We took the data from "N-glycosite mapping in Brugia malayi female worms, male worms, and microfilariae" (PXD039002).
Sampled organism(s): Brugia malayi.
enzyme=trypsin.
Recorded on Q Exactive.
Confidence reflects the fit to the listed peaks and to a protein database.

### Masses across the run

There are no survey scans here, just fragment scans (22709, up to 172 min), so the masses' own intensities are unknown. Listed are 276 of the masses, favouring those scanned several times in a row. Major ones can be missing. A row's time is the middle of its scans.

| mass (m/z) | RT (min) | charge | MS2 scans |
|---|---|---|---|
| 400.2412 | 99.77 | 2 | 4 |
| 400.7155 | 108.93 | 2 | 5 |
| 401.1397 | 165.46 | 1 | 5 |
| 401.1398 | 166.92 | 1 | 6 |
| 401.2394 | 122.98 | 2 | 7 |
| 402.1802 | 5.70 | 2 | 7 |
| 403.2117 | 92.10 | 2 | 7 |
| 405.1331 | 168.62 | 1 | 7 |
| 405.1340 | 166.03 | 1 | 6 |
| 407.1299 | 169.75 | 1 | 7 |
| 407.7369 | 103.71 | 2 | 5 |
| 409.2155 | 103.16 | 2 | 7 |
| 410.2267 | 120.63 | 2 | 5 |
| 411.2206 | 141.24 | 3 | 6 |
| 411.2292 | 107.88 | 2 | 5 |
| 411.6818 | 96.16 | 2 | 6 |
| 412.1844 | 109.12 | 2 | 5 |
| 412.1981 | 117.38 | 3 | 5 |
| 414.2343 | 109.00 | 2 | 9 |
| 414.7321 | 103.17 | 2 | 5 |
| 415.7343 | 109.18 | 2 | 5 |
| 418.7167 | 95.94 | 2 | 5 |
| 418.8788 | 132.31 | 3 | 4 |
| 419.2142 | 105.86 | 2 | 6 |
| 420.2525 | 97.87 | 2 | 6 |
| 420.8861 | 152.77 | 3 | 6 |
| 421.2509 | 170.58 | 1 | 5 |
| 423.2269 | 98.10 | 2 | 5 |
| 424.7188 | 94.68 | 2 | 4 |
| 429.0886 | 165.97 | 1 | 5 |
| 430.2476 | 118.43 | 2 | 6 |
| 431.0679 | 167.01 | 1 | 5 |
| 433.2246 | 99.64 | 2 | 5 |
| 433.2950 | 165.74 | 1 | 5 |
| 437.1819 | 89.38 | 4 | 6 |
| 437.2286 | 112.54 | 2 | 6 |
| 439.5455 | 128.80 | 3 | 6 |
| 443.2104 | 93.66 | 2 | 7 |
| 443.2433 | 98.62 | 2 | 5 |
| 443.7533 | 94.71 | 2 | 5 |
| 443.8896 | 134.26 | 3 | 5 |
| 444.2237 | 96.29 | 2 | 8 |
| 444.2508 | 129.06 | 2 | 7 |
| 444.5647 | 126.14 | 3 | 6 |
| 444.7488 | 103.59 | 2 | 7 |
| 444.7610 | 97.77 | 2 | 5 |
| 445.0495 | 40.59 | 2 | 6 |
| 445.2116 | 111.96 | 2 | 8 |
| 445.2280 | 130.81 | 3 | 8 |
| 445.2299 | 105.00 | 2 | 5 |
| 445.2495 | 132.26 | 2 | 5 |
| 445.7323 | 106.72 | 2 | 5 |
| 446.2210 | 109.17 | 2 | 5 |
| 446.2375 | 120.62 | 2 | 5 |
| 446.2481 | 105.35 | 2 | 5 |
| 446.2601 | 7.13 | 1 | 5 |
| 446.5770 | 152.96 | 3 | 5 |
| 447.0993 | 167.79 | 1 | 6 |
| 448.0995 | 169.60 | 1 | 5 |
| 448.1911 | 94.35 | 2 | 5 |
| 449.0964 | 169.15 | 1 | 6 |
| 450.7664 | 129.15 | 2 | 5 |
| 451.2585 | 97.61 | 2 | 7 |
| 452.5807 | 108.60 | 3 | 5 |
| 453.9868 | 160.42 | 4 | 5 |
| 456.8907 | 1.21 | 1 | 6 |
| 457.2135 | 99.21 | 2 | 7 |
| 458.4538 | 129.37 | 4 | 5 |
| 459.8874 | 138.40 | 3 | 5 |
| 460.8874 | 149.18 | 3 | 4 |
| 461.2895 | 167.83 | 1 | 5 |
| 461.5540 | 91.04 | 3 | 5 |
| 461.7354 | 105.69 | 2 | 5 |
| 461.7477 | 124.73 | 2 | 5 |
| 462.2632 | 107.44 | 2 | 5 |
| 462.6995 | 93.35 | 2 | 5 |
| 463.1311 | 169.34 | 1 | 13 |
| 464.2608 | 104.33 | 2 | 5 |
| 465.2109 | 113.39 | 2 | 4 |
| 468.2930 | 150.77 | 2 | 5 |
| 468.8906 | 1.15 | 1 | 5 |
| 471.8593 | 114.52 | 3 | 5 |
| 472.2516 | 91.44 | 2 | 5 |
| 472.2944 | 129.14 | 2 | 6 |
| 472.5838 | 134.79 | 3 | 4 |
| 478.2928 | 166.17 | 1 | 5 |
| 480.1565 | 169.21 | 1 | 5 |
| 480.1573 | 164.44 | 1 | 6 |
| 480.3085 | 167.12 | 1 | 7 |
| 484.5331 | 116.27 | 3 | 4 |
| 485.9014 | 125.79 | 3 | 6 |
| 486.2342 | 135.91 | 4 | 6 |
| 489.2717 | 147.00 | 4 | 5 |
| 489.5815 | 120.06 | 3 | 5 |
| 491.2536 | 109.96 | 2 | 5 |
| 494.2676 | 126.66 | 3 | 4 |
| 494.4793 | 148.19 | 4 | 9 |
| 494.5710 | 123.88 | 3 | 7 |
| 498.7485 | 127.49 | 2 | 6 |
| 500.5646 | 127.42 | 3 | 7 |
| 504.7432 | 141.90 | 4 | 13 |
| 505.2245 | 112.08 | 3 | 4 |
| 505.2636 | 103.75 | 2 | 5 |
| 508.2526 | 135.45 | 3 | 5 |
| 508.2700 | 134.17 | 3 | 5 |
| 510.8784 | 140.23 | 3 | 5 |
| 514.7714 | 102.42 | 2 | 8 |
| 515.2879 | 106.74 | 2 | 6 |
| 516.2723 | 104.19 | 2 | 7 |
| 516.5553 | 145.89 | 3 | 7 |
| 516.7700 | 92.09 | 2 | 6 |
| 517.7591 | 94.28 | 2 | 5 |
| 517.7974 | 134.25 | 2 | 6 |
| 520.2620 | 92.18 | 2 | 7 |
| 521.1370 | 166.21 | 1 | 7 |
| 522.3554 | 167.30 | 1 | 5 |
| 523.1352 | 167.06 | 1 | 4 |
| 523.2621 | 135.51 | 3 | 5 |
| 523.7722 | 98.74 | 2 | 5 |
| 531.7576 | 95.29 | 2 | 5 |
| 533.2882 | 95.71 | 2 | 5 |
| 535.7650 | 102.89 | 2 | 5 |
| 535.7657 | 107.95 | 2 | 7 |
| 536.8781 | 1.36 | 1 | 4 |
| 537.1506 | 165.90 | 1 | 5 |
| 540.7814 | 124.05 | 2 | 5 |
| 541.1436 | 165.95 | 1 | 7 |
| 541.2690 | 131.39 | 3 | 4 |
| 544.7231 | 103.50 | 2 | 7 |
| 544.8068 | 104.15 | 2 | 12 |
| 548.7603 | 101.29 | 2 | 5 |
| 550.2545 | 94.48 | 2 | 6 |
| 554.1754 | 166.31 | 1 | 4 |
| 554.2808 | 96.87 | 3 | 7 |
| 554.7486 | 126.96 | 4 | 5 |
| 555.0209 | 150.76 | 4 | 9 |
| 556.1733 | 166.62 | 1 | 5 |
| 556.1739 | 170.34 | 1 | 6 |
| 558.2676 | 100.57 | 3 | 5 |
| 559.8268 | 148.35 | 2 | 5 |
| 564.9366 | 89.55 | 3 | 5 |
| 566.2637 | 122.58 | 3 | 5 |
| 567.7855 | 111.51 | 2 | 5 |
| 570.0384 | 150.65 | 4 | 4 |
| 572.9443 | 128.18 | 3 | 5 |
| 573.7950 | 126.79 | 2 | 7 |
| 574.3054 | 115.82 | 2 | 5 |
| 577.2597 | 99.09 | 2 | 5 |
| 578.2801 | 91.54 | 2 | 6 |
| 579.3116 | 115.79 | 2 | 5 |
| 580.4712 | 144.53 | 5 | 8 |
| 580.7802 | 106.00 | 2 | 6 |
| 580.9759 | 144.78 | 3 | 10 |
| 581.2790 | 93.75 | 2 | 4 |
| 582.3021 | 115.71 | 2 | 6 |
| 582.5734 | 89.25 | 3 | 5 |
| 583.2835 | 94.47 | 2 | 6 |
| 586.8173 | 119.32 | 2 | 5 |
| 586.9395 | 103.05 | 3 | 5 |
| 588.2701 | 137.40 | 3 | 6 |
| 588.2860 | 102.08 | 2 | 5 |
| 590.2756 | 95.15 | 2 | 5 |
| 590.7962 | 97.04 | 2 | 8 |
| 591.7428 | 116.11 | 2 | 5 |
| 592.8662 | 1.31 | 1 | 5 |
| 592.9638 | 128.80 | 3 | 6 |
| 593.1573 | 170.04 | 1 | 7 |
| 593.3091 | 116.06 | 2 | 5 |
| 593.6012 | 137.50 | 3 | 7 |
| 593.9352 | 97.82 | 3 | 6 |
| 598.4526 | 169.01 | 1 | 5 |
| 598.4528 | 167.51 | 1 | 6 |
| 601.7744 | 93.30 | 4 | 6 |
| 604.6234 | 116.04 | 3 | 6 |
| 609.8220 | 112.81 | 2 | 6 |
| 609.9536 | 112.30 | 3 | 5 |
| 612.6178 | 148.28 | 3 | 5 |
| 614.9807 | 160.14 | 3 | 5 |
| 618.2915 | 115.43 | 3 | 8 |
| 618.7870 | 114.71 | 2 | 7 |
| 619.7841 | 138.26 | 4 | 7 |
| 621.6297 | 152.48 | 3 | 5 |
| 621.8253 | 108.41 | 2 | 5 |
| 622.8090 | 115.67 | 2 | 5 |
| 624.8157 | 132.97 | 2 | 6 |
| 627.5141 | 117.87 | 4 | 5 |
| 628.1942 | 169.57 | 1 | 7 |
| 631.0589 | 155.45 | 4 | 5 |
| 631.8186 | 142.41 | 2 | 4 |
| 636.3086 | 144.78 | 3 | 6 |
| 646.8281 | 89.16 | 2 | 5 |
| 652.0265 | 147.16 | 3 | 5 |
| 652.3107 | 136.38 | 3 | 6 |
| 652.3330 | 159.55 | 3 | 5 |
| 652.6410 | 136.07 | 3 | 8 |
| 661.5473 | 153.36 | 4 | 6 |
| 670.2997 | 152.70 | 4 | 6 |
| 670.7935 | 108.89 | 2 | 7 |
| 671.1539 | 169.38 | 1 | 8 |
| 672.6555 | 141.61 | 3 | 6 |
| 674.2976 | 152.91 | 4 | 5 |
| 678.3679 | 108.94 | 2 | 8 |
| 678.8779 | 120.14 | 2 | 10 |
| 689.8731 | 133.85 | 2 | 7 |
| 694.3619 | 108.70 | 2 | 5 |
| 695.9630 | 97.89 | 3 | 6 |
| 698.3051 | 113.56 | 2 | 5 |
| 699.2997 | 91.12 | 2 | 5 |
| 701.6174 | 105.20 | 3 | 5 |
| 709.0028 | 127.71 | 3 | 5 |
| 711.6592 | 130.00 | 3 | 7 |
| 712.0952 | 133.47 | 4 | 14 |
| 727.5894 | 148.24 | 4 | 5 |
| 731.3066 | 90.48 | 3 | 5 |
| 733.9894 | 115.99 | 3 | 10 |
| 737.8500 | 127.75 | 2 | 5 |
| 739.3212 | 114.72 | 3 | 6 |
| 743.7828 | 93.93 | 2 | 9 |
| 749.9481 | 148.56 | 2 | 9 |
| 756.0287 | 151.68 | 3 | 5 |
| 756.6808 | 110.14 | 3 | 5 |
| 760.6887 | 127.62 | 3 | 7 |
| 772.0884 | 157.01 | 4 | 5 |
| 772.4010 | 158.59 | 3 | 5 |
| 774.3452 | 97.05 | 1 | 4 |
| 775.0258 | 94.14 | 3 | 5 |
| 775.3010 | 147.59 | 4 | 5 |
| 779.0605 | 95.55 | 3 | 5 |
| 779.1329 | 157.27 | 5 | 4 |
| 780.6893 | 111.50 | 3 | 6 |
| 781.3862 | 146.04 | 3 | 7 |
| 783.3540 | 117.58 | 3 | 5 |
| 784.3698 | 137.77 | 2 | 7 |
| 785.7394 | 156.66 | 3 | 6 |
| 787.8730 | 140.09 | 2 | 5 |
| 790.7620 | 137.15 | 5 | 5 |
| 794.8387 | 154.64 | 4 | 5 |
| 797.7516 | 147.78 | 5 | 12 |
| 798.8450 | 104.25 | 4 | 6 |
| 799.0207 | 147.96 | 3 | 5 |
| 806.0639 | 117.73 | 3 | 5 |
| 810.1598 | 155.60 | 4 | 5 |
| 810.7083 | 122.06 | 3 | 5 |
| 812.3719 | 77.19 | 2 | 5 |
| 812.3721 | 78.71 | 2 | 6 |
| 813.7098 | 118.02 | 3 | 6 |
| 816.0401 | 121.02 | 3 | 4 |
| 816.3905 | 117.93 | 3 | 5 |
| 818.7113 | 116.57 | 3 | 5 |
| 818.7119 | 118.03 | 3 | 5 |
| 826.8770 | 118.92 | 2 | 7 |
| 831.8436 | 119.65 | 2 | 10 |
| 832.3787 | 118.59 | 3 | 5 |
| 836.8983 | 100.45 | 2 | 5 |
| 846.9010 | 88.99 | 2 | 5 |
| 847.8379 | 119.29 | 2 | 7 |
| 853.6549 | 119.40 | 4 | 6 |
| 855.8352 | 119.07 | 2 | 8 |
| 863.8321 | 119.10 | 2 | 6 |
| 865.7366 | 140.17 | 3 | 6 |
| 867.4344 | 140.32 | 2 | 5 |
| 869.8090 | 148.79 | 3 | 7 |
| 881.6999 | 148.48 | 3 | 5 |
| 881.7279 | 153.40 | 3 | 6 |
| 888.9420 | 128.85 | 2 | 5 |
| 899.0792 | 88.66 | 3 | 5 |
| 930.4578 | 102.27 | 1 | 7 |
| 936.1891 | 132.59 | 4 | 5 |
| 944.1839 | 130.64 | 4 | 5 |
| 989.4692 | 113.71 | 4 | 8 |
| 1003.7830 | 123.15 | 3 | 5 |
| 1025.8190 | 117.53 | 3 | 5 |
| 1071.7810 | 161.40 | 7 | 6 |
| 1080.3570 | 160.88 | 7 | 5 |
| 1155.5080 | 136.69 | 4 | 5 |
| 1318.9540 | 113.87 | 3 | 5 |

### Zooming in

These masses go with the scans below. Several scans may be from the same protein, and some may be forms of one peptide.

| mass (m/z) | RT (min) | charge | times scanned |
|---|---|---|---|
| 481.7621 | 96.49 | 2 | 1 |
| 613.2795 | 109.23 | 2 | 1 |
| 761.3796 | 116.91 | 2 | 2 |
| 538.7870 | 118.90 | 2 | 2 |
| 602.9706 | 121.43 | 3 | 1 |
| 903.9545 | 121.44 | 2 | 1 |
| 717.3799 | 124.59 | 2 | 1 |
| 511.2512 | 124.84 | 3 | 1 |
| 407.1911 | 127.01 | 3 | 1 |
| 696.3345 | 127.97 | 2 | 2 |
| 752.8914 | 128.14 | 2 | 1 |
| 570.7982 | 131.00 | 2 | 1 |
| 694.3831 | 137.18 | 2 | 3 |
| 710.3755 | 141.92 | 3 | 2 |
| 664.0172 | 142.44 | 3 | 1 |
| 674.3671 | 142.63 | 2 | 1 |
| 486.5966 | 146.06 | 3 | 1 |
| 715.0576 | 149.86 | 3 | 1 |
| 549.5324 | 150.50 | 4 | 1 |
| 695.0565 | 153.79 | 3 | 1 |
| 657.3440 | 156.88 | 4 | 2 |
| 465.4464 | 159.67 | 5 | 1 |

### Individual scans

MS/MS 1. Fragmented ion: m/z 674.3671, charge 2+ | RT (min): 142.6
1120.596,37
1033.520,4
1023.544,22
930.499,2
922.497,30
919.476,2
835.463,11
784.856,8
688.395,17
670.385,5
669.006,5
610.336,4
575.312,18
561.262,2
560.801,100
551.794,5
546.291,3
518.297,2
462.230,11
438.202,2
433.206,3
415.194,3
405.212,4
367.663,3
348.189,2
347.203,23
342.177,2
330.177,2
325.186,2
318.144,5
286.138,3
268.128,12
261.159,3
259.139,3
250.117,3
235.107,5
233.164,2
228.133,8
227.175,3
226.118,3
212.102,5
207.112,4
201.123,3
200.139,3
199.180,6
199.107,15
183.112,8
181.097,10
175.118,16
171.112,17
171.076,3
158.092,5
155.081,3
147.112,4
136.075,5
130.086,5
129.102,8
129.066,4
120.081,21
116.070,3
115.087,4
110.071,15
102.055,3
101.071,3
Fragment matches: y1 175.118, y3 347.203, y4 462.230, y5 575.312, y6 688.395, y7 835.463, y8 922.497, y9 1023.544, y10 1120.596, y10 2+ 560.801, y11 2+ 610.336, b2 129.066, b3 228.133, b4 325.186, y1-NH3 158.092, y2-NH3 259.139, y3-NH3 330.177, y6-H2O 670.385, y10-H2O 2+ 551.794, a2 101.071, a3 200.139, internal-PT-CO 171.112, internal-PT-H2O 181.097, internal-PT 199.107, internal-LI-CO 199.180, internal-SF-CO 207.112, internal-LI 227.175, internal-FL-CO 233.164, internal-SF 235.107, internal-FL 261.159, internal-PTS-H2O 268.128, internal-PTS 286.138, internal-SFL 348.189, internal-PTSF 433.206, internal-PTSFL 546.291, F immonium 120.081
First choice: AGVPTSFLIDATR (99%)

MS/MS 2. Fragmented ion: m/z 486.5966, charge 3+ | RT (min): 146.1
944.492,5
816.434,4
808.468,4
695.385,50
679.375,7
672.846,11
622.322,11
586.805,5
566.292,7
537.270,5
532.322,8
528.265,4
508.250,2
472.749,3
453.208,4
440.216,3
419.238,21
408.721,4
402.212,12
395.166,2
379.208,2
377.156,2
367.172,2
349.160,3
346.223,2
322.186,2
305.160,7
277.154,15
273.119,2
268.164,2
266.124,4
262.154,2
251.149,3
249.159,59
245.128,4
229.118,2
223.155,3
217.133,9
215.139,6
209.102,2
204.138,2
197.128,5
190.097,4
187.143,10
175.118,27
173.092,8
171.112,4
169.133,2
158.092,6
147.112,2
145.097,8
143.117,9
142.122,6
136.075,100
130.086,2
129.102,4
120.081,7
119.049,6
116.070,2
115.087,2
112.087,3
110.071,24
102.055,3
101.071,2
Fragment matches: y1 175.118, y3 453.208, y4 566.292, y5 679.375, y6 816.434, y6 2+ 408.721, y8 944.492, y8 2+ 472.749, y9 2+ 537.270, y10 2+ 586.805, y11 2+ 622.322, y12 2+ 672.846, b2 215.139, y1-NH3 158.092, y2-NH3 273.119, y9-H2O 2+ 528.265, b2-H2O 197.128, b3-H2O 268.164, a2 187.143, internal-AV-CO 143.117, internal-TA-CO 145.097, internal-AV 171.112, internal-TA 173.092, internal-AH 209.102, internal-HL-CO 223.155, internal-VE 229.118, internal-LY-CO 249.159, internal-HL 251.149, internal-GAH 266.124, internal-LY 277.154, internal-AHL 322.186, internal-GAHL 379.208, internal-EGAH 395.166, E immonium 102.055, H immonium 110.071, R-NH3 immonium 112.087, Y immonium 136.075
First choice: ITAVEGAHLLYDR (99%)

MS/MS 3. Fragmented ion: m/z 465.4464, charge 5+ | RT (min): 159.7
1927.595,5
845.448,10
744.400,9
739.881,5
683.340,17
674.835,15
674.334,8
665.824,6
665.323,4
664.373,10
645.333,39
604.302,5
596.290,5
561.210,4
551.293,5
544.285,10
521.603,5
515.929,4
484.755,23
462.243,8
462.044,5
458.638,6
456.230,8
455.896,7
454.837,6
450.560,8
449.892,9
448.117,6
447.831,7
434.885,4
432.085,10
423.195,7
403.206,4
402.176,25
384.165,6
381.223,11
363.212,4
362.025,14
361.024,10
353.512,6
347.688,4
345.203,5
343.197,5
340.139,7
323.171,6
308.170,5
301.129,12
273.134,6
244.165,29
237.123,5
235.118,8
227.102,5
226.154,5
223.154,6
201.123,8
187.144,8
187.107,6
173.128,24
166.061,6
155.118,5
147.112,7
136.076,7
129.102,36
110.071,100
Fragment matches: y1 147.112, y2 244.165, y3 381.223, y4 544.285, y5 645.333, y5 2+ 323.171, y6 744.400, y7 845.448, b3 343.197, b5 551.293, b6 664.373, b11 2+ 604.302, b11 3+ 403.206, b13 2+ 683.340, b13 3+ 455.896, b14 2+ 739.881, y1-H2O 129.102, y2-H2O 226.154, y3-H2O 363.212, b2-NH3 227.102, b13-H2O 2+ 674.334, prec-NH3 5+ 462.044, internal-TV-CO 173.128, internal-TV 201.123, internal-HP 235.118, internal-YH-CO 273.134, internal-YH 301.129, internal-VAH 308.170, internal-TYH-H2O 384.165, internal-TYH 402.176, internal-DVAH 423.195, H immonium 110.071, Y immonium 136.076, b13 3+ isotope 456.230, prec-NH3 5+ isotope 462.243
First choice: KDVAHIKDNADGTITVTYHPK (99%)

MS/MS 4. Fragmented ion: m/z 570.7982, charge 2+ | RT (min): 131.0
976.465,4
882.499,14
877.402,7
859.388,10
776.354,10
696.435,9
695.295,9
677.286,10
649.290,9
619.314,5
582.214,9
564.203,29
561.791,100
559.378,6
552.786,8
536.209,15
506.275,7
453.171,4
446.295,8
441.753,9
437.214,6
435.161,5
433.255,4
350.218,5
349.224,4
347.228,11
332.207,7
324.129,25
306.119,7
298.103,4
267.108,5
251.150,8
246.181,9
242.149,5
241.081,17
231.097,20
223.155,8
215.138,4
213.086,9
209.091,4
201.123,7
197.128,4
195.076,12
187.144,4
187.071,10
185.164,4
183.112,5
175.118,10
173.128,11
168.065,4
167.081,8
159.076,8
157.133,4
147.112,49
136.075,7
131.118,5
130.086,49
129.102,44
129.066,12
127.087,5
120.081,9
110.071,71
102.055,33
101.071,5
Fragment matches: y1 147.112, y2 246.181, y3 347.228, y4 446.295, y5 559.378, y6 696.435, y8 882.499, y8 2+ 441.753, y9 2+ 506.275, b5 582.214, b6 695.295, y1-H2O 129.102, y1-NH3 130.086, b2-H2O 241.081, b3-H2O 298.103, b5-H2O 564.203, b6-H2O 677.286, b7-H2O 776.354, b8-H2O 877.402, b9-H2O 976.465, a1 102.055, a2 231.097, prec-H2O 2+ 561.791, internal-EG-CO 159.076, internal-VT-CO 173.128, internal-VT-H2O 183.112, internal-EG 187.071, internal-VT 201.123, internal-HL-CO 223.155, internal-HL 251.150, internal-EH 267.108, internal-GEH-H2O 306.119, internal-GEH 324.129, internal-HLV 350.218, internal-GEHL 437.214, internal-EGEH 453.171, H immonium 110.071
First choice: EEGEHLVTVK (99%)

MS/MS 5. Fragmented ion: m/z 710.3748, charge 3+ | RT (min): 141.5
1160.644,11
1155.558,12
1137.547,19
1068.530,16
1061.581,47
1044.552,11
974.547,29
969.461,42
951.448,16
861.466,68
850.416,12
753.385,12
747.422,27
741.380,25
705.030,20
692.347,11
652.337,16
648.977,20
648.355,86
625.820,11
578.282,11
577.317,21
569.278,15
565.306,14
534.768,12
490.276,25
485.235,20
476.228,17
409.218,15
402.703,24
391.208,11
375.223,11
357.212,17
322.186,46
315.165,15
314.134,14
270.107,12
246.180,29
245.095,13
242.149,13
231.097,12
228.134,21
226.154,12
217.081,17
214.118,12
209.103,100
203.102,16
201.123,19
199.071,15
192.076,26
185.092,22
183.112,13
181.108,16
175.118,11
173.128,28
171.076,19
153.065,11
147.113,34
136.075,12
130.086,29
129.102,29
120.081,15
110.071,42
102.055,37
Fragment matches: y1 147.113, y2 246.180, y3 375.223, y5 577.317, y6 648.355, y7 747.422, y8 861.466, y9 974.547, y10 1061.581, y11 1160.644, b2 209.103, b3 322.186, b4 409.218, b6 565.306, b7 652.337, b8 753.385, b10 969.461, b10 2+ 485.235, b11 1068.530, b11 2+ 534.768, b12 1155.558, b12 2+ 578.282, b15 2+ 741.380, y1-H2O 129.102, y1-NH3 130.086, y3-H2O 357.212, y10-NH3 1044.552, b4-H2O 391.208, b5-H2O 490.276, b10-H2O 951.448, b10-H2O 2+ 476.228, b12-H2O 1137.547, b12-H2O 2+ 569.278, b13-H2O 2+ 625.820, a2 181.108, internal-LS-CO 173.128, internal-LS-H2O 183.112, internal-TT-H2O 185.092, internal-SE-H2O 199.071, internal-LS 201.123, internal-TT 203.102, internal-NV 214.118, internal-SE 217.081, internal-LN 228.134, internal-TE 231.097, internal-SLN 315.165, E immonium 102.055, H immonium 110.071
First choice: AHLSVGSTSEVSLNVATTEVK (99%)

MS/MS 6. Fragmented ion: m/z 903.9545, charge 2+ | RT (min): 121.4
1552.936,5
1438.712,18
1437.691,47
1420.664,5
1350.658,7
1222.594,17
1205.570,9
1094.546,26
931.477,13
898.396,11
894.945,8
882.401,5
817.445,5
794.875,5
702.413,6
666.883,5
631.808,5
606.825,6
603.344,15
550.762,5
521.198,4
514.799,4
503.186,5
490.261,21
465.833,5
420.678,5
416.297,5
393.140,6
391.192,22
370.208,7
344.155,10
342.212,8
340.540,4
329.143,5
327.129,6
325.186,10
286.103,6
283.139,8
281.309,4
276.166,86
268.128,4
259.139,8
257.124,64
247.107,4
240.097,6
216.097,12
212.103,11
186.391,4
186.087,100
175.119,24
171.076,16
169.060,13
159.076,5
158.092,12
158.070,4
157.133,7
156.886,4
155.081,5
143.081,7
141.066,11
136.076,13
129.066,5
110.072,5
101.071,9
Fragment matches: y1 175.119, y2 276.166, y3 391.192, y4 490.261, y5 603.344, y6 702.413, y7 817.445, y8 931.477, y9 1094.546, y10 1222.594, y11 1350.658, y12 1437.691, b2 186.087, b3 257.124, b4 370.208, y2-NH3 259.139, y10-NH3 1205.570, y12-NH3 1420.664, b2-NH3 169.060, b3-NH3 240.097, a2 158.092, a4 342.212, prec-H2O 2+ 894.945, internal-SQ 216.097, internal-NDV 329.143, internal-SQQ 344.155, internal-YND 393.140, internal-QYND 521.198, Q immonium 101.071, Y immonium 136.076
First choice: ANAISQQYNDVIVDTR (99%)

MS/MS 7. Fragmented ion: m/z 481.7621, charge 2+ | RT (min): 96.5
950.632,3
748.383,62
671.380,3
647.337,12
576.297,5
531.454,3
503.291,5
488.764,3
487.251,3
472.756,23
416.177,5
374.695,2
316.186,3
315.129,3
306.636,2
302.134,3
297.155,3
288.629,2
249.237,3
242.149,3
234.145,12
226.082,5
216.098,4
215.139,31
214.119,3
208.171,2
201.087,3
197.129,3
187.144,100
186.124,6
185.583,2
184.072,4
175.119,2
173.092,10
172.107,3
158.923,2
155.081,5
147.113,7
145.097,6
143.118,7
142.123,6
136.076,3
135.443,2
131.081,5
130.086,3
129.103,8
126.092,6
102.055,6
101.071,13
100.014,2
Fragment matches: y1 147.113, y2 234.145, y5 576.297, y6 647.337, y7 748.383, y7 2+ 374.695, b2 215.139, b3 316.186, y1-H2O 129.103, y1-NH3 130.086, b2-H2O 197.129, a2 187.144, prec-H2O 2+ 472.756, internal-TA-CO 145.097, internal-TA-H2O 155.081, internal-TA 173.092, internal-NV-CO 186.124, internal-AE 201.087, internal-NV 214.119, internal-TAE 302.134, internal-AEN 315.129, internal-TAEN 416.177, E immonium 102.055
First choice: TLTAENVSK (99%)

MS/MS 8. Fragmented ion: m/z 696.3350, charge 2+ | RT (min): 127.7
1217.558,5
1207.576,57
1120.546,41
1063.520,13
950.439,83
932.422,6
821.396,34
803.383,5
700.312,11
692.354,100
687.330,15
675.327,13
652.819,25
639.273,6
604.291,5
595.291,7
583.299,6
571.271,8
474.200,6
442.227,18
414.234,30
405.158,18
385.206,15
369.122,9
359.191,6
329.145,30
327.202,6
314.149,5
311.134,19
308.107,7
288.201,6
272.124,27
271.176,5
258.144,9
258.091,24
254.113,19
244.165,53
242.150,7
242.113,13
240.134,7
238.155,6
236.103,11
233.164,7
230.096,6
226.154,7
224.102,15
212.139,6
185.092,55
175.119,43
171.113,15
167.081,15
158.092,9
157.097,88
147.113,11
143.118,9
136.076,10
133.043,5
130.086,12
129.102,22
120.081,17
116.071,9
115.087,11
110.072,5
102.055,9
Fragment matches: y1 175.119, y2 288.201, y5 692.354, y6 821.396, y7 950.439, y8 1063.520, y9 1120.546, y10 1207.576, y10 2+ 604.291, y11 2+ 652.819, b2 185.092, b3 272.124, b4 329.145, b5 442.227, b6 571.271, b7 700.312, b11 1217.558, y1-NH3 158.092, y2-NH3 271.176, y5-NH3 675.327, y6-H2O 803.383, y7-H2O 932.422, b2-H2O 167.081, b3-H2O 254.113, b4-H2O 311.134, a2 157.097, a5 414.234, prec-H2O 2+ 687.330, internal-GI-CO 143.118, internal-GI 171.113, internal-PSG-H2O 224.102, internal-PC(cam)-CO 230.096, internal-SGI-H2O 240.134, internal-PSG 242.113, internal-PC(cam) 258.091, internal-SGI 258.144, internal-C(cam)F 308.107, internal-PC(cam)F 405.158, E immonium 102.055, F immonium 120.081, C(cam) immonium 133.043
First choice: SPSGIEEPC(cam)FIR (99%)

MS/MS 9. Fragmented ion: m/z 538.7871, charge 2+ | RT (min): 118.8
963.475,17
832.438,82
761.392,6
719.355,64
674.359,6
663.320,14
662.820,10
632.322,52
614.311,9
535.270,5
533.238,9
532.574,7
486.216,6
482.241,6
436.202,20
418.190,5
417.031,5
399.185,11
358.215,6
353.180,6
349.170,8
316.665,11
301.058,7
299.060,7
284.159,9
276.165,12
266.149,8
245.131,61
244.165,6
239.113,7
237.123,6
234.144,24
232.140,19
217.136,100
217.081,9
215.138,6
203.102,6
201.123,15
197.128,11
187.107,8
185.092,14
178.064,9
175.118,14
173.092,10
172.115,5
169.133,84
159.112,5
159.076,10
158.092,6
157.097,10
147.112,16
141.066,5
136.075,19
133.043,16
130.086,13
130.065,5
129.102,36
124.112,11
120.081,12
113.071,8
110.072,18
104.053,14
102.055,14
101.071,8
Fragment matches: y1 147.112, y2 234.144, y3 349.170, y4 436.202, y5 535.270, y6 632.322, y6 2+ 316.665, y7 719.355, y8 832.438, y9 963.475, y9 2+ 482.241, b2 245.131, b3 358.215, y1-H2O 129.102, y1-NH3 130.086, y4-H2O 418.190, y6-H2O 614.311, a2 217.136, internal-SP-CO 157.097, internal-VS-CO 159.112, internal-PV-CO 169.133, internal-SP 185.092, internal-VS 187.107, internal-PV 197.128, internal-IS 201.123, internal-SPV-H2O 266.149, internal-SPV 284.159, internal-PVSD 399.185, internal-PVSDS 486.216, M immonium 104.053
First choice: IMISPVSDSK (99%)

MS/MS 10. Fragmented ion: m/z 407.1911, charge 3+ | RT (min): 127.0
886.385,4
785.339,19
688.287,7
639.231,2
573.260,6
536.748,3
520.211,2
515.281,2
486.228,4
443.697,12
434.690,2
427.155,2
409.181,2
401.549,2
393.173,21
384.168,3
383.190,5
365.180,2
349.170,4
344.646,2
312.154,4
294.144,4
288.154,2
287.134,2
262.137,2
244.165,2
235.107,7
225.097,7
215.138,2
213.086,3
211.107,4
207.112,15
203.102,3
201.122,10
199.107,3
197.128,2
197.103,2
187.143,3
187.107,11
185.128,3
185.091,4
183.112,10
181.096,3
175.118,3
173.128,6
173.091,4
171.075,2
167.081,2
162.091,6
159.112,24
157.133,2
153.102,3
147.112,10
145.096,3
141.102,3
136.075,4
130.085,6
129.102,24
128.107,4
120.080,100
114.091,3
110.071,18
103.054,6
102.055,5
Fragment matches: y1 147.112, y2 262.137, y3 349.170, y4 486.228, y5 573.260, y5 2+ 287.134, y6 688.287, y6 2+ 344.646, y7 785.339, y7 2+ 393.173, y8 886.385, y8 2+ 443.697, y10 2+ 536.748, b2 235.107, y1-H2O 129.102, y1-NH3 130.085, y7-H2O 2+ 384.168, y8-H2O 2+ 434.690, a2 207.112, internal-SV-CO 159.112, internal-VT-CO 173.128, internal-TP-H2O 181.096, internal-VT-H2O 183.112, internal-PD-CO 185.091, internal-SV 187.107, internal-SH-CO 197.103, internal-TP 199.107, internal-VT 201.122, internal-PD 213.086, internal-SH 225.097, internal-SVT 288.154, internal-DSHS 427.155, internal-PDSHSD 639.231, H immonium 110.071, F immonium 120.080
First choice: FSVTPDSHSDK (99%)

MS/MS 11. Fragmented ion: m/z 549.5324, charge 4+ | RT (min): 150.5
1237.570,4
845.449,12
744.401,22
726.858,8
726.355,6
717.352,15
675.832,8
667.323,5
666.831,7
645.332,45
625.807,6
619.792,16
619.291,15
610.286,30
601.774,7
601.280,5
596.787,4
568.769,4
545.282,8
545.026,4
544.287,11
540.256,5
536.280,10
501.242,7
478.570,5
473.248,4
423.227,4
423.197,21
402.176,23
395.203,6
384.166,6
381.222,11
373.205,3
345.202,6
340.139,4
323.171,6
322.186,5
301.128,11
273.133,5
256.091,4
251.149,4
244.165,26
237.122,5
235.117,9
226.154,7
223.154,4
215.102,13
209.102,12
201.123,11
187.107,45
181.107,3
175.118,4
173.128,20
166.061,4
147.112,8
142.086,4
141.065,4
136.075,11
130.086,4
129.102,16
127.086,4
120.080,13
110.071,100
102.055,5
Against scan 3, the neutral mass is about 128.10 Da lighter. Recurring here: scan 3's y1, y2, y3, y4, y5, y5 2+, y6 and y7. Shifted by that mass, divided by the ion's charge: that scan's b3 to 215.102 (b2 here), b5 to 423.197 (b4 here), b6 to 536.280 (b5 here), b11 2+ to 540.256 (b10 2+ here), b13 2+ to 619.291 (b12 2+ here).
Fragment matches: y1 147.112, y2 244.165, y3 381.222, y4 544.287, y5 645.332, y5 2+ 323.171, y6 744.401, y7 845.449, y7 2+ 423.227, b2 215.102, b4 423.197, b5 536.280, b10 2+ 540.256, b11 2+ 568.769, b12 1237.570, b12 2+ 619.291, b13 2+ 675.832, b14 2+ 726.355, y1-H2O 129.102, y1-NH3 130.086, y2-H2O 226.154, b12-H2O 2+ 610.286, b13-H2O 2+ 666.831, b13-NH3 2+ 667.323, b14-H2O 2+ 717.352, a2 187.107, a4 395.203, prec-H2O 4+ 545.026, internal-TV-CO 173.128, internal-AH-CO 181.107, internal-TV 201.123, internal-AH 209.102, internal-HI-CO 223.154, internal-HP 235.117, internal-HI 251.149, internal-YH-CO 273.133, internal-YH 301.128, internal-AHI 322.186, internal-GTIT 373.205, internal-TYH-H2O 384.166, internal-TYH 402.176, internal-VTYH 501.242, H immonium 110.071, Y immonium 136.075, prec-H2O 4+ isotope 545.282, b12 2+ isotope 619.792, b14 2+ isotope 726.858
First choice: DVAHIKDNADGTITVTYHPK (99%)

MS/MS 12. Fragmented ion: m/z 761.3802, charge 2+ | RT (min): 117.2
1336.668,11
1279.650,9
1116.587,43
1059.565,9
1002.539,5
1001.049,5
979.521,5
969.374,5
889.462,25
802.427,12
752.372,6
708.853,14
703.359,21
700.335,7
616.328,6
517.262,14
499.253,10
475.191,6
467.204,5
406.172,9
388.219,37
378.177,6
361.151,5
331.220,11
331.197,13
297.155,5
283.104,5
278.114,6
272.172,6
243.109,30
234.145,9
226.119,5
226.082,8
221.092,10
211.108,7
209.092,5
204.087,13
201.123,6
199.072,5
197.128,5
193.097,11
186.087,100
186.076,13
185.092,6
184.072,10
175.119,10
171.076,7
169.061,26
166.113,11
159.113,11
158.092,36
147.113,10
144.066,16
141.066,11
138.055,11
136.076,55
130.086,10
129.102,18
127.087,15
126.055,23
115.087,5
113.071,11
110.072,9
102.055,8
Fragment matches: y1 147.113, y2 234.145, y3 331.197, y4 388.219, y5 517.262, y6 616.328, y7 703.359, y8 802.427, y9 889.462, y10 1002.539, y11 1059.565, y12 1116.587, y13 1279.650, y14 1336.668, b2 186.087, b3 243.109, b4 406.172, y1-H2O 129.102, y1-NH3 130.086, y5-H2O 499.253, b2-NH3 169.061, b3-NH3 226.082, a2 158.092, a4 378.177, prec-H2O 2+ 752.372, internal-PS 185.092, internal-GY-CO 193.097, internal-LS 201.123, internal-GY 221.092, internal-GYG 278.114, E immonium 102.055, Y immonium 136.076
First choice: NAGYGGLSVSVEGPSK (99%)

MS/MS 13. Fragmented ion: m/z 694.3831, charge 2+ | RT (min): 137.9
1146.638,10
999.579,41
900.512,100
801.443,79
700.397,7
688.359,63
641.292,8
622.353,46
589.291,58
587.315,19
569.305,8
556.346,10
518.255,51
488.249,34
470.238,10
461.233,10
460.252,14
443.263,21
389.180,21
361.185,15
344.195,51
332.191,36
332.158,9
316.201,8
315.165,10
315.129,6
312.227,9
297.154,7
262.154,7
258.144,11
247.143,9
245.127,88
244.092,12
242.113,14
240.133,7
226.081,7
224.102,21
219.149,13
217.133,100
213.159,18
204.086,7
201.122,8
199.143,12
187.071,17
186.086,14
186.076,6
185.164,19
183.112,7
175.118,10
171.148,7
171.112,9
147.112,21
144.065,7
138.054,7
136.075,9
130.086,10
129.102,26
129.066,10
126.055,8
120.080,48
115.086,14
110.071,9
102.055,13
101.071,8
Fragment matches: y1 147.112, y3 332.191, y4 461.233, y5 518.255, y6 589.291, y7 688.359, y8 801.443, y9 900.512, y10 999.579, y11 1146.638, y12 2+ 622.353, b3 242.113, b4 389.180, b5 488.249, b6 587.315, b7 700.397, y1-H2O 129.102, y1-NH3 130.086, y2-NH3 258.144, y3-NH3 315.165, b3-H2O 224.102, b5-H2O 470.238, b6-H2O 569.305, a4 361.185, a5 460.252, internal-AG 129.066, internal-VA 171.112, internal-VV-CO 171.148, internal-VI-CO 185.164, internal-GQ 186.086, internal-GE 187.071, internal-VV 199.143, internal-VI 213.159, internal-PF-CO 217.133, internal-FV-CO 219.149, internal-GEG-H2O 226.081, internal-GEG 244.092, internal-PF 245.127, internal-FV 247.143, internal-VVI 312.227, internal-EGQ 315.129, internal-SPF 332.158, internal-PFV 344.195, internal-PFVV 443.263, internal-PFVVI 556.346, Q immonium 101.071, E immonium 102.055, F immonium 120.080
First choice: GSPFVVIVAGEGQK (99%)

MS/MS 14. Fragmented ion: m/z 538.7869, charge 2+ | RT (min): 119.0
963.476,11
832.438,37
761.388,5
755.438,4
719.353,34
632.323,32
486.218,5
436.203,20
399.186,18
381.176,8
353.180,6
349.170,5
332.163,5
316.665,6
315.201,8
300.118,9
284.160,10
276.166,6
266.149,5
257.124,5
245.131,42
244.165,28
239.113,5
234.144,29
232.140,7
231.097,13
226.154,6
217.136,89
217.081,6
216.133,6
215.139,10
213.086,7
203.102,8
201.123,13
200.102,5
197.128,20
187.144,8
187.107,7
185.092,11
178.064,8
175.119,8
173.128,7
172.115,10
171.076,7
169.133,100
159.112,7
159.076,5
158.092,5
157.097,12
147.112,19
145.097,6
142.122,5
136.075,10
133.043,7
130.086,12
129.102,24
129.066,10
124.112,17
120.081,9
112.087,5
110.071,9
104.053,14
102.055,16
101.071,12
The same precursor as scan 9 and at about the same time. The peaks in common include scan 9's y2, y3, y4, y6, y6 2+, y7, y8 and y9.
Fragment matches: y1 147.112, y2 234.144, y3 349.170, y4 436.203, y6 632.323, y6 2+ 316.665, y7 719.353, y8 832.438, y9 963.476, b2 245.131, y1-H2O 129.102, y1-NH3 130.086, y2-H2O 216.133, a2 217.136, internal-SPV-H2O 266.149, internal-SPV 284.160, internal-MIS 332.163, internal-PVSD 399.186, internal-PVSDS 486.218, M immonium 104.053
First choice: IMISPVSDSK (99%)

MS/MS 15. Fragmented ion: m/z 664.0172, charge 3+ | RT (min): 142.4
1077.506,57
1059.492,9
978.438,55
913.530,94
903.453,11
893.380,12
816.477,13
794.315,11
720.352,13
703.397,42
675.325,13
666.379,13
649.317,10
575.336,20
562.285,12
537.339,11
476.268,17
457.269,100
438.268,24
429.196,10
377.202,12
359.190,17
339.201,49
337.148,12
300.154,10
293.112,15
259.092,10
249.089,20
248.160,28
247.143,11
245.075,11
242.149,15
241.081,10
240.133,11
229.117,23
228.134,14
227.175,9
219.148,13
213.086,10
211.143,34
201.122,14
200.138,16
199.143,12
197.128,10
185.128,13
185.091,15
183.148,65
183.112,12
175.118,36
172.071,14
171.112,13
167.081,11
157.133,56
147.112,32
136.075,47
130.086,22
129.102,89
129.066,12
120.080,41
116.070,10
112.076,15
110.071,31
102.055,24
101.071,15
Fragment matches: y1 147.112, y2 248.160, y3 377.202, y4 476.268, y5 575.336, y6 703.397, y7 816.477, y8 913.530, y8 2+ 457.269, y15 2+ 903.453, b2 185.128, b3 300.154, b4 429.196, b6 720.352, b8 978.438, b9 1077.506, y1-H2O 129.102, y1-NH3 130.086, y2-NH3 2+ 116.070, y3-H2O 359.190, b9-H2O 1059.492, a2 157.133, internal-PI-CO 183.148, internal-VP 197.128, internal-VV 199.143, internal-QV-CO 200.138, internal-LD-CO 201.122, internal-PI 211.143, internal-QV 228.134, internal-LD 229.117, internal-EE-H2O 241.081, internal-IQ 242.149, internal-DE 245.075, internal-EE 259.092, internal-YE 293.112, internal-PIQ 339.201, internal-VPIQ 438.268, internal-PIQVV 537.339, internal-PIQVVE 666.379, Q immonium 101.071, E immonium 102.055, Y immonium 136.075
First choice: ALDEKYEEVPIQVVETK (99%)

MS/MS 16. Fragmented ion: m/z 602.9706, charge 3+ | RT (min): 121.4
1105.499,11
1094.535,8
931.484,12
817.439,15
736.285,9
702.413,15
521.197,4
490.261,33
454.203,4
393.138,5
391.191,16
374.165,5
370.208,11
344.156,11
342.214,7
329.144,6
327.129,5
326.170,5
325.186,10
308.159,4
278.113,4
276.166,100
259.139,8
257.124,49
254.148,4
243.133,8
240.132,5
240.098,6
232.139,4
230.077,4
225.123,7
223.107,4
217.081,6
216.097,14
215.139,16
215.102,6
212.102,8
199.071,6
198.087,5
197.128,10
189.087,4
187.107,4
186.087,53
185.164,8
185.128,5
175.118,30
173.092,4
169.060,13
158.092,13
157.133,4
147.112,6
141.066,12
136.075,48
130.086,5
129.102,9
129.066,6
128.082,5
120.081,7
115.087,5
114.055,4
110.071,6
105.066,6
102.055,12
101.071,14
Same neutral mass as scan 6, at another charge and at about the same time. The peaks in common include scan 6's y1, y2, y3, y4, y6, y7, y8 and y9.
Fragment matches: y1 175.118, y2 276.166, y3 391.191, y4 490.261, y6 702.413, y7 817.439, y8 931.484, y9 1094.535, b2 186.087, b3 257.124, b4 370.208, y2-NH3 259.139, y3-NH3 374.165, b2-NH3 169.060, b3-NH3 240.098, a2 158.092, a4 342.214, internal-AI-CO 157.133, internal-AI 185.128, internal-DV-CO 187.107, internal-DT-CO 189.087, internal-SQ-H2O 198.087, internal-DT-H2O 199.071, internal-DV 215.102, internal-SQ 216.097, internal-DT 217.081, internal-ND 230.077, internal-YN 278.113, internal-NDV 329.144, internal-SQQ 344.156, internal-YND 393.138, internal-QYND 521.197, Q immonium 101.071, Y immonium 136.075
First choice: ANAISQQYNDVIVDTR (99%)

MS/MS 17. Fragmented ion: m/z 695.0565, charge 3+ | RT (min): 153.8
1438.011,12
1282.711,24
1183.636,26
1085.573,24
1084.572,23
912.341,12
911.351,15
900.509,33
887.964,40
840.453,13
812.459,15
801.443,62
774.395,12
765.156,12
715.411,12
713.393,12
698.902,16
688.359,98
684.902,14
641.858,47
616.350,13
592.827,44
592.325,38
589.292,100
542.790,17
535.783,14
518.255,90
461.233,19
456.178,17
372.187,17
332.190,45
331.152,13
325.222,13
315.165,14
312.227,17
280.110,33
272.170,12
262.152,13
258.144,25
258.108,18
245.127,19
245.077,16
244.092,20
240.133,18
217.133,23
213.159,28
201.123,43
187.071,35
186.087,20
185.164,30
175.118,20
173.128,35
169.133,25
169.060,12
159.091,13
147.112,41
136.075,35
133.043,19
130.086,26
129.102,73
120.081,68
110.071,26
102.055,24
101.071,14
Against scan 13, this peptide measures about 695.40 Da heavier. The peaks in common include that scan's y1, y3, y4, y5, y6, y7, y8 and y9. Moved by the same mass: that scan's b4 to 1084.572 (b11 here), b5 to 1183.636 (b12 here), b6 to 1282.711 (b13 here).
Fragment matches: y1 147.112, y3 332.190, y4 461.233, y5 518.255, y6 589.292, y7 688.359, y8 801.443, y9 900.509, b2 201.123, b3 258.144, b4 372.187, b9 840.453, b11 1084.572, b11 2+ 542.790, b12 1183.636, b12 2+ 592.325, b13 1282.711, b13 2+ 641.858, y1-H2O 129.102, y1-NH3 130.086, y3-NH3 315.165, b3-H2O 240.133, a2 173.128, a9 812.459, internal-GE-H2O 169.060, internal-VI-CO 185.164, internal-GQ 186.087, internal-GE 187.071, internal-VI 213.159, internal-PF-CO 217.133, internal-GEG 244.092, internal-PF 245.127, internal-AGE 258.108, internal-VVI 312.227, internal-PVK 325.222, Q immonium 101.071, E immonium 102.055, F immonium 120.081, b12 2+ isotope 592.827, b11 isotope 1085.573
First choice: LSGNPVKGSPFVVIVAGEGQK (99%)

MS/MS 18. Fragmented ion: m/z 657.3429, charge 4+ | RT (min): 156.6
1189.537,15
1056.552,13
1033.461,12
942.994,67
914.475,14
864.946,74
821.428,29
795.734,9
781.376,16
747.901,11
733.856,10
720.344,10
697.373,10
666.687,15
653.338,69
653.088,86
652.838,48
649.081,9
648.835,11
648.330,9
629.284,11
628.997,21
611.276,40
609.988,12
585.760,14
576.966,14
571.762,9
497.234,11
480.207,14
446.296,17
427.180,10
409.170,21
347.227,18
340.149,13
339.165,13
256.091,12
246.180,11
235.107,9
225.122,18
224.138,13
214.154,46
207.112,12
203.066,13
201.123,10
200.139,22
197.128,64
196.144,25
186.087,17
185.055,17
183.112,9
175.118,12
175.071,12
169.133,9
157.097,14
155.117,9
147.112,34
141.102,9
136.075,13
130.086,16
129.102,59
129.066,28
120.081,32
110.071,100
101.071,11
Against scan 4, this peptide measures about 1485.76 Da heavier. Recurring here: scan 4's y1, y2, y3 and y4.
Fragment matches: y1 147.112, y2 246.180, y3 347.227, y4 446.296, y12 2+ 697.373, y13 2+ 747.901, y14 2+ 821.428, y15 2+ 864.946, y15 3+ 576.966, y16 2+ 914.475, y16 3+ 609.988, y17 2+ 942.994, y17 3+ 628.997, y18 3+ 666.687, y19 2+ 1056.552, y22 3+ 795.734, b6 629.284, y1-H2O 129.102, y1-NH3 130.086, b2-H2O 224.138, b2-NH3 225.122, b3-H2O 339.165, b3-NH3 340.149, b4-NH3 427.180, b5-H2O 497.234, b6-H2O 611.276, b8-H2O 781.376, a1 101.071, a2 214.154, prec-H2O 4+ 652.838, prec-NH3 4+ 653.088, internal-GV 157.097, internal-DS-CO 175.071, internal-VT-H2O 183.112, internal-DS-H2O 185.055, internal-AN 186.087, internal-VT 201.123, internal-DS 203.066, internal-SF-CO 207.112, internal-SF 235.107, H immonium 110.071, F immonium 120.081, prec-NH3 4+ isotope 653.338
First choice: QIDSANIGVSFTPREEGEHLVTVK (99%)

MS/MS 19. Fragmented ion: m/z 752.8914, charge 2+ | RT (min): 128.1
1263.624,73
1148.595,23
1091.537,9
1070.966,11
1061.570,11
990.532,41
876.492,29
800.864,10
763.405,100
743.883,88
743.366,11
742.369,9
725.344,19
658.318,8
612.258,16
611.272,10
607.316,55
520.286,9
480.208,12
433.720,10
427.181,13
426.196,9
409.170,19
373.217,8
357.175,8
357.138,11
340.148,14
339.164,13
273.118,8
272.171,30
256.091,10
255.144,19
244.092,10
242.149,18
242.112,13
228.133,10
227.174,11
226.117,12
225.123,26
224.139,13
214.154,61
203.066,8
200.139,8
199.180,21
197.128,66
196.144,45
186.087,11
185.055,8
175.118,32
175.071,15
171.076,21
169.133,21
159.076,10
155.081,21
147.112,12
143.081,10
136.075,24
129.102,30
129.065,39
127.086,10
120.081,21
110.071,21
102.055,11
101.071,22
Fragment matches: y1 175.118, y2 272.171, y3 373.217, y4 520.286, y5 607.316, y7 763.405, y8 876.492, y9 990.532, y10 1061.570, y11 1148.595, y12 1263.624, b2 242.149, b3 357.175, b7 742.369, y2-NH3 255.144, b2-H2O 224.139, b2-NH3 225.123, b3-H2O 339.164, b3-NH3 340.148, b4-H2O 426.196, b4-NH3 427.181, b6-H2O 611.272, b6-NH3 612.258, b7-NH3 725.344, a1 101.071, a2 214.154, prec-H2O 2+ 743.883, internal-SA 159.076, internal-DS-CO 175.071, internal-DS-H2O 185.055, internal-AN 186.087, internal-NI-CO 200.139, internal-DS 203.066, internal-NI 228.133, internal-SAN 273.118, F immonium 120.081
First choice: QIDSANIGVSFTPR (99%)

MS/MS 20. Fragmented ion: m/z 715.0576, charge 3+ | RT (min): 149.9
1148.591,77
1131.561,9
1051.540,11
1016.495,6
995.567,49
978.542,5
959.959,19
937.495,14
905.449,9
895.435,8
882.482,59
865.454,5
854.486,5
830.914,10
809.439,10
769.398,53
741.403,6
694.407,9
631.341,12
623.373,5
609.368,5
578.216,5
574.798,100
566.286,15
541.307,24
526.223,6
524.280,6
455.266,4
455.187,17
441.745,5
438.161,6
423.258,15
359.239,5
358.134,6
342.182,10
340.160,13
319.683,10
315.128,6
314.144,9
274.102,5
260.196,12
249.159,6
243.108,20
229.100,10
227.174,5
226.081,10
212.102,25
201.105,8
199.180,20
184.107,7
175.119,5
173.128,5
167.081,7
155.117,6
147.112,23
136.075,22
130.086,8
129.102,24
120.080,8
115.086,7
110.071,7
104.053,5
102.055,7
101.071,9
Fragment matches: y1 147.112, y2 260.196, y3 423.258, y5 623.373, y6 694.407, y7 809.439, y8 937.495, y9 1051.540, y10 1148.591, y10 2+ 574.798, y11 2+ 631.341, b5 541.307, b6 2+ 319.683, b7 769.398, b8 882.482, b8 2+ 441.745, b9 995.567, y1-H2O 129.102, y1-NH3 130.086, y10-NH3 1131.561, y10-NH3 2+ 566.286, b5-NH3 524.280, b8-NH3 865.454, b9-NH3 978.542, a7 741.403, a8 854.486, internal-PN-CO 184.107, internal-IL-CO 199.180, internal-PM-CO 201.105, internal-PN 212.102, internal-IL 227.174, internal-PM 229.100, internal-NQ 243.108, internal-DAS 274.102, internal-NQA 314.144, internal-QDA 315.128, internal-PNQ 340.160, internal-PMI 342.182, internal-NQD 358.134, internal-PNQD 455.187, internal-PMIL 455.266, internal-PNQDA 526.223, Q immonium 101.071, M immonium 104.053, Y immonium 136.075
First choice: KVNQAPMILPNQDASIYLK (99%)

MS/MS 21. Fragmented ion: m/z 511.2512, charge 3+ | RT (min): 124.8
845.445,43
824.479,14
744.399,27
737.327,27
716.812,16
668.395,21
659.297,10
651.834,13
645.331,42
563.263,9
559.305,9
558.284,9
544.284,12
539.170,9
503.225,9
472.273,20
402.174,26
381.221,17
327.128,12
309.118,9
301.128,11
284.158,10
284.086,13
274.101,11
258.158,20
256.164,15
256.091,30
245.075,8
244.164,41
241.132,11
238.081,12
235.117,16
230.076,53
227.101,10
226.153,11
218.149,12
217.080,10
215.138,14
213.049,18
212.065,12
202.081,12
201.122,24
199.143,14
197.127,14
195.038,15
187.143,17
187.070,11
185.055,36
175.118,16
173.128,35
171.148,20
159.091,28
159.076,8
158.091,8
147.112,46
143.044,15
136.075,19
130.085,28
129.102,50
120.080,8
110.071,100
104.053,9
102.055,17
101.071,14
Against scan 11, the neutral mass is about 663.37 Da lighter. Recurring here: scan 11's y1, y2, y3, y4, y5, y6 and y7.
Fragment matches: y1 147.112, y2 244.164, y3 381.221, y4 544.284, y5 645.331, y6 744.399, y7 845.445, y12 2+ 651.834, b2 230.076, y1-H2O 129.102, y1-NH3 130.085, y2-H2O 226.153, b2-H2O 212.065, b2-NH3 213.049, b3-NH3 284.086, a2 202.081, internal-DGT-H2O 256.091, internal-DGT 274.101, internal-TYH 402.174, H immonium 110.071, Y immonium 136.075
First choice: DNADGTITVTYHPK (99%)
Probably mixed in: VVGVPVPEVK (2+, m/z 511.82): b2 199.143, b3 256.164, y4 472.273, y6 668.395, y8 824.479

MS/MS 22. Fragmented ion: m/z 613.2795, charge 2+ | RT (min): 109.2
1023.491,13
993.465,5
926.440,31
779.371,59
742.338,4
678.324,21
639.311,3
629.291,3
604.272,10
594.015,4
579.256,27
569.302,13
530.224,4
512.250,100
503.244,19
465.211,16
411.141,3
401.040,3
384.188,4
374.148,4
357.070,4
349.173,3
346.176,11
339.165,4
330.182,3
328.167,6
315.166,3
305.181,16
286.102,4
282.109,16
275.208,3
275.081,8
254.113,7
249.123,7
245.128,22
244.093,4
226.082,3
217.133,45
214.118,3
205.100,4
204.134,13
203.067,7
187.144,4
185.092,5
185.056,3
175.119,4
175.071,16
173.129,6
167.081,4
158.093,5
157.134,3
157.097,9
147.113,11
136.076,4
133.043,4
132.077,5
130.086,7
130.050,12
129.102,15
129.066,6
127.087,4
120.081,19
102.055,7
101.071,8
Fragment matches: y1 147.113, y2 204.134, y3 305.181, y4 465.211, y5 579.256, y6 678.324, y7 779.371, y8 926.440, y9 1023.491, y9 2+ 512.250, b2 203.067, y1-H2O 129.102, y1-NH3 130.086, y9-H2O 2+ 503.244, b2-H2O 185.056, b3-H2O 282.109, b5-H2O 530.224, b6-H2O 629.291, a2 175.071, prec-H2O 2+ 604.272, internal-SP-CO 157.097, internal-SP-H2O 167.081, internal-SP 185.092, internal-VN 214.118, internal-PF-CO 217.133, internal-PF 245.128, internal-FT 249.123, internal-NC(cam) 275.081, internal-TVN 315.166, internal-PFT-H2O 328.167, internal-PFT 346.176, internal-VNC(cam) 374.148, F immonium 120.081, C(cam) immonium 133.043
First choice: DSPFTVNC(cam)TGK (99%)

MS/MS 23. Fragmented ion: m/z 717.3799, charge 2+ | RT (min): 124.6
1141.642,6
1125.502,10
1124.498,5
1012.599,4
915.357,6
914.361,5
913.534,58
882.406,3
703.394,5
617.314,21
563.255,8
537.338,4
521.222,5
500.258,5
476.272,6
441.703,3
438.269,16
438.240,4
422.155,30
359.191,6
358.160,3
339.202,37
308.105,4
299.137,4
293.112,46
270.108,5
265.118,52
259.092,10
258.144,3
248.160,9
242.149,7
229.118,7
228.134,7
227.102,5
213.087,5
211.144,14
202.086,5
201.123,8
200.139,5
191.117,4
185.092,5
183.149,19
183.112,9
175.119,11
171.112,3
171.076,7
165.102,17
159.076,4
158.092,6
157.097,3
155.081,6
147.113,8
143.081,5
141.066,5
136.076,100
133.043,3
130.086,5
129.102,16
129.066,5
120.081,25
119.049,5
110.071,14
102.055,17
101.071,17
Against scan 15, the neutral mass is about 556.28 Da lighter. Recurring here: scan 15's y1, y2, y4, y6 and y8. Shifted by that mass: scan 15's b8 to 422.155 (b3 here), b9 to 521.222 (b4 here).
Fragment matches: y1 147.113, y2 248.160, y4 476.272, y6 703.394, y8 913.534, y9 1012.599, y10 1141.642, b2 293.112, b3 422.155, b4 521.222, y1-H2O 129.102, y1-NH3 130.086, y3-H2O 359.191, a2 265.118, internal-PI-CO 183.149, internal-QV-CO 200.139, internal-EV-CO 201.123, internal-PI 211.144, internal-QV 228.134, internal-EV 229.118, internal-IQ 242.149, internal-EE 259.092, internal-PIQ 339.202, internal-EEV 358.160, internal-VPIQ 438.269, internal-PIQVV 537.338, Q immonium 101.071, E immonium 102.055, Y immonium 136.076
First choice: YEEVPIQVVETK (99%)

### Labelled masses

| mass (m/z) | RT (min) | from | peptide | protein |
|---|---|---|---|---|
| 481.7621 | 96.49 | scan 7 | TLTAENVSK | Bm6990 (A0A1U7F3R9) |
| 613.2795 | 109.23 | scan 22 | DSPFTVNC(cam)TGK | Bm6990 (A0A1U7F3R9) |
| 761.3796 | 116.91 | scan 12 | NAGYGGLSVSVEGPSK | Bm6990 (A0A1U7F3R9) |
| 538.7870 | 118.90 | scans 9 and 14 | IMISPVSDSK | Bm6990 (A0A1U7F3R9) |
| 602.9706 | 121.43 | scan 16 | ANAISQQYNDVIVDTR | Bm6990 (A0A1U7F3R9) |
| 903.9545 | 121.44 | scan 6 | ANAISQQYNDVIVDTR | Bm6990 (A0A1U7F3R9) |
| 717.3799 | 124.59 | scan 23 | YEEVPIQVVETK | Bm6990 (A0A1U7F3R9) |
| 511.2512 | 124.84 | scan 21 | DNADGTITVTYHPK | Bm6990 (A0A1U7F3R9) |
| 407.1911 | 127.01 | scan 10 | FSVTPDSHSDK | Bm6990 (A0A1U7F3R9) |
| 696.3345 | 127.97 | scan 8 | SPSGIEEPC(cam)FIR | Bm6990 (A0A1U7F3R9) |
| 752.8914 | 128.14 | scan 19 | QIDSANIGVSFTPR | Bm6990 (A0A1U7F3R9) |
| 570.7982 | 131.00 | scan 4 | EEGEHLVTVK | Bm6990 (A0A1U7F3R9) |
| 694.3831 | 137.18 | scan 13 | GSPFVVIVAGEGQK | Bm6990 (A0A1U7F3R9) |
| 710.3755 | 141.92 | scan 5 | AHLSVGSTSEVSLNVATTEVK | Bm6990 (A0A1U7F3R9) |
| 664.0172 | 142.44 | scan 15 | ALDEKYEEVPIQVVETK | Bm6990 (A0A1U7F3R9) |
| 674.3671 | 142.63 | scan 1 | AGVPTSFLIDATR | Bm6990 (A0A1U7F3R9) |
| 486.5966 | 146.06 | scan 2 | ITAVEGAHLLYDR | Bm6990 (A0A1U7F3R9) |
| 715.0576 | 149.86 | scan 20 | KVNQAPMILPNQDASIYLK | Bm6990 (A0A1U7F3R9) |
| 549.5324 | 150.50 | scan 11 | DVAHIKDNADGTITVTYHPK | Bm6990 (A0A1U7F3R9) |
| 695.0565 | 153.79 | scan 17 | LSGNPVKGSPFVVIVAGEGQK | Bm6990 (A0A1U7F3R9) |
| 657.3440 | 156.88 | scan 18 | QIDSANIGVSFTPREEGEHLVTVK | Bm6990 (A0A1U7F3R9) |
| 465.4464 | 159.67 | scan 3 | KDVAHIKDNADGTITVTYHPK | Bm6990 (A0A1U7F3R9) |

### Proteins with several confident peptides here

- Scans 1, 2, 3, 4, 5, 6, 7, 8, 9, 10, 11, 12, 13, 14, 15, 16, 17, 18, 19, 20, 21, 22 and 23: 21 peptides of Bm6990 (Bm6990, A0A1U7F3R9). These scans cover residues 347-359, 527-536, 575-583, 677-693, 1035-1047, 1337-1347, 1359-1379, 1482-1502, 1504-1524, 1532-1567, 1601-1632, 1670-1680 and 1692-1710 of its 2187 residues.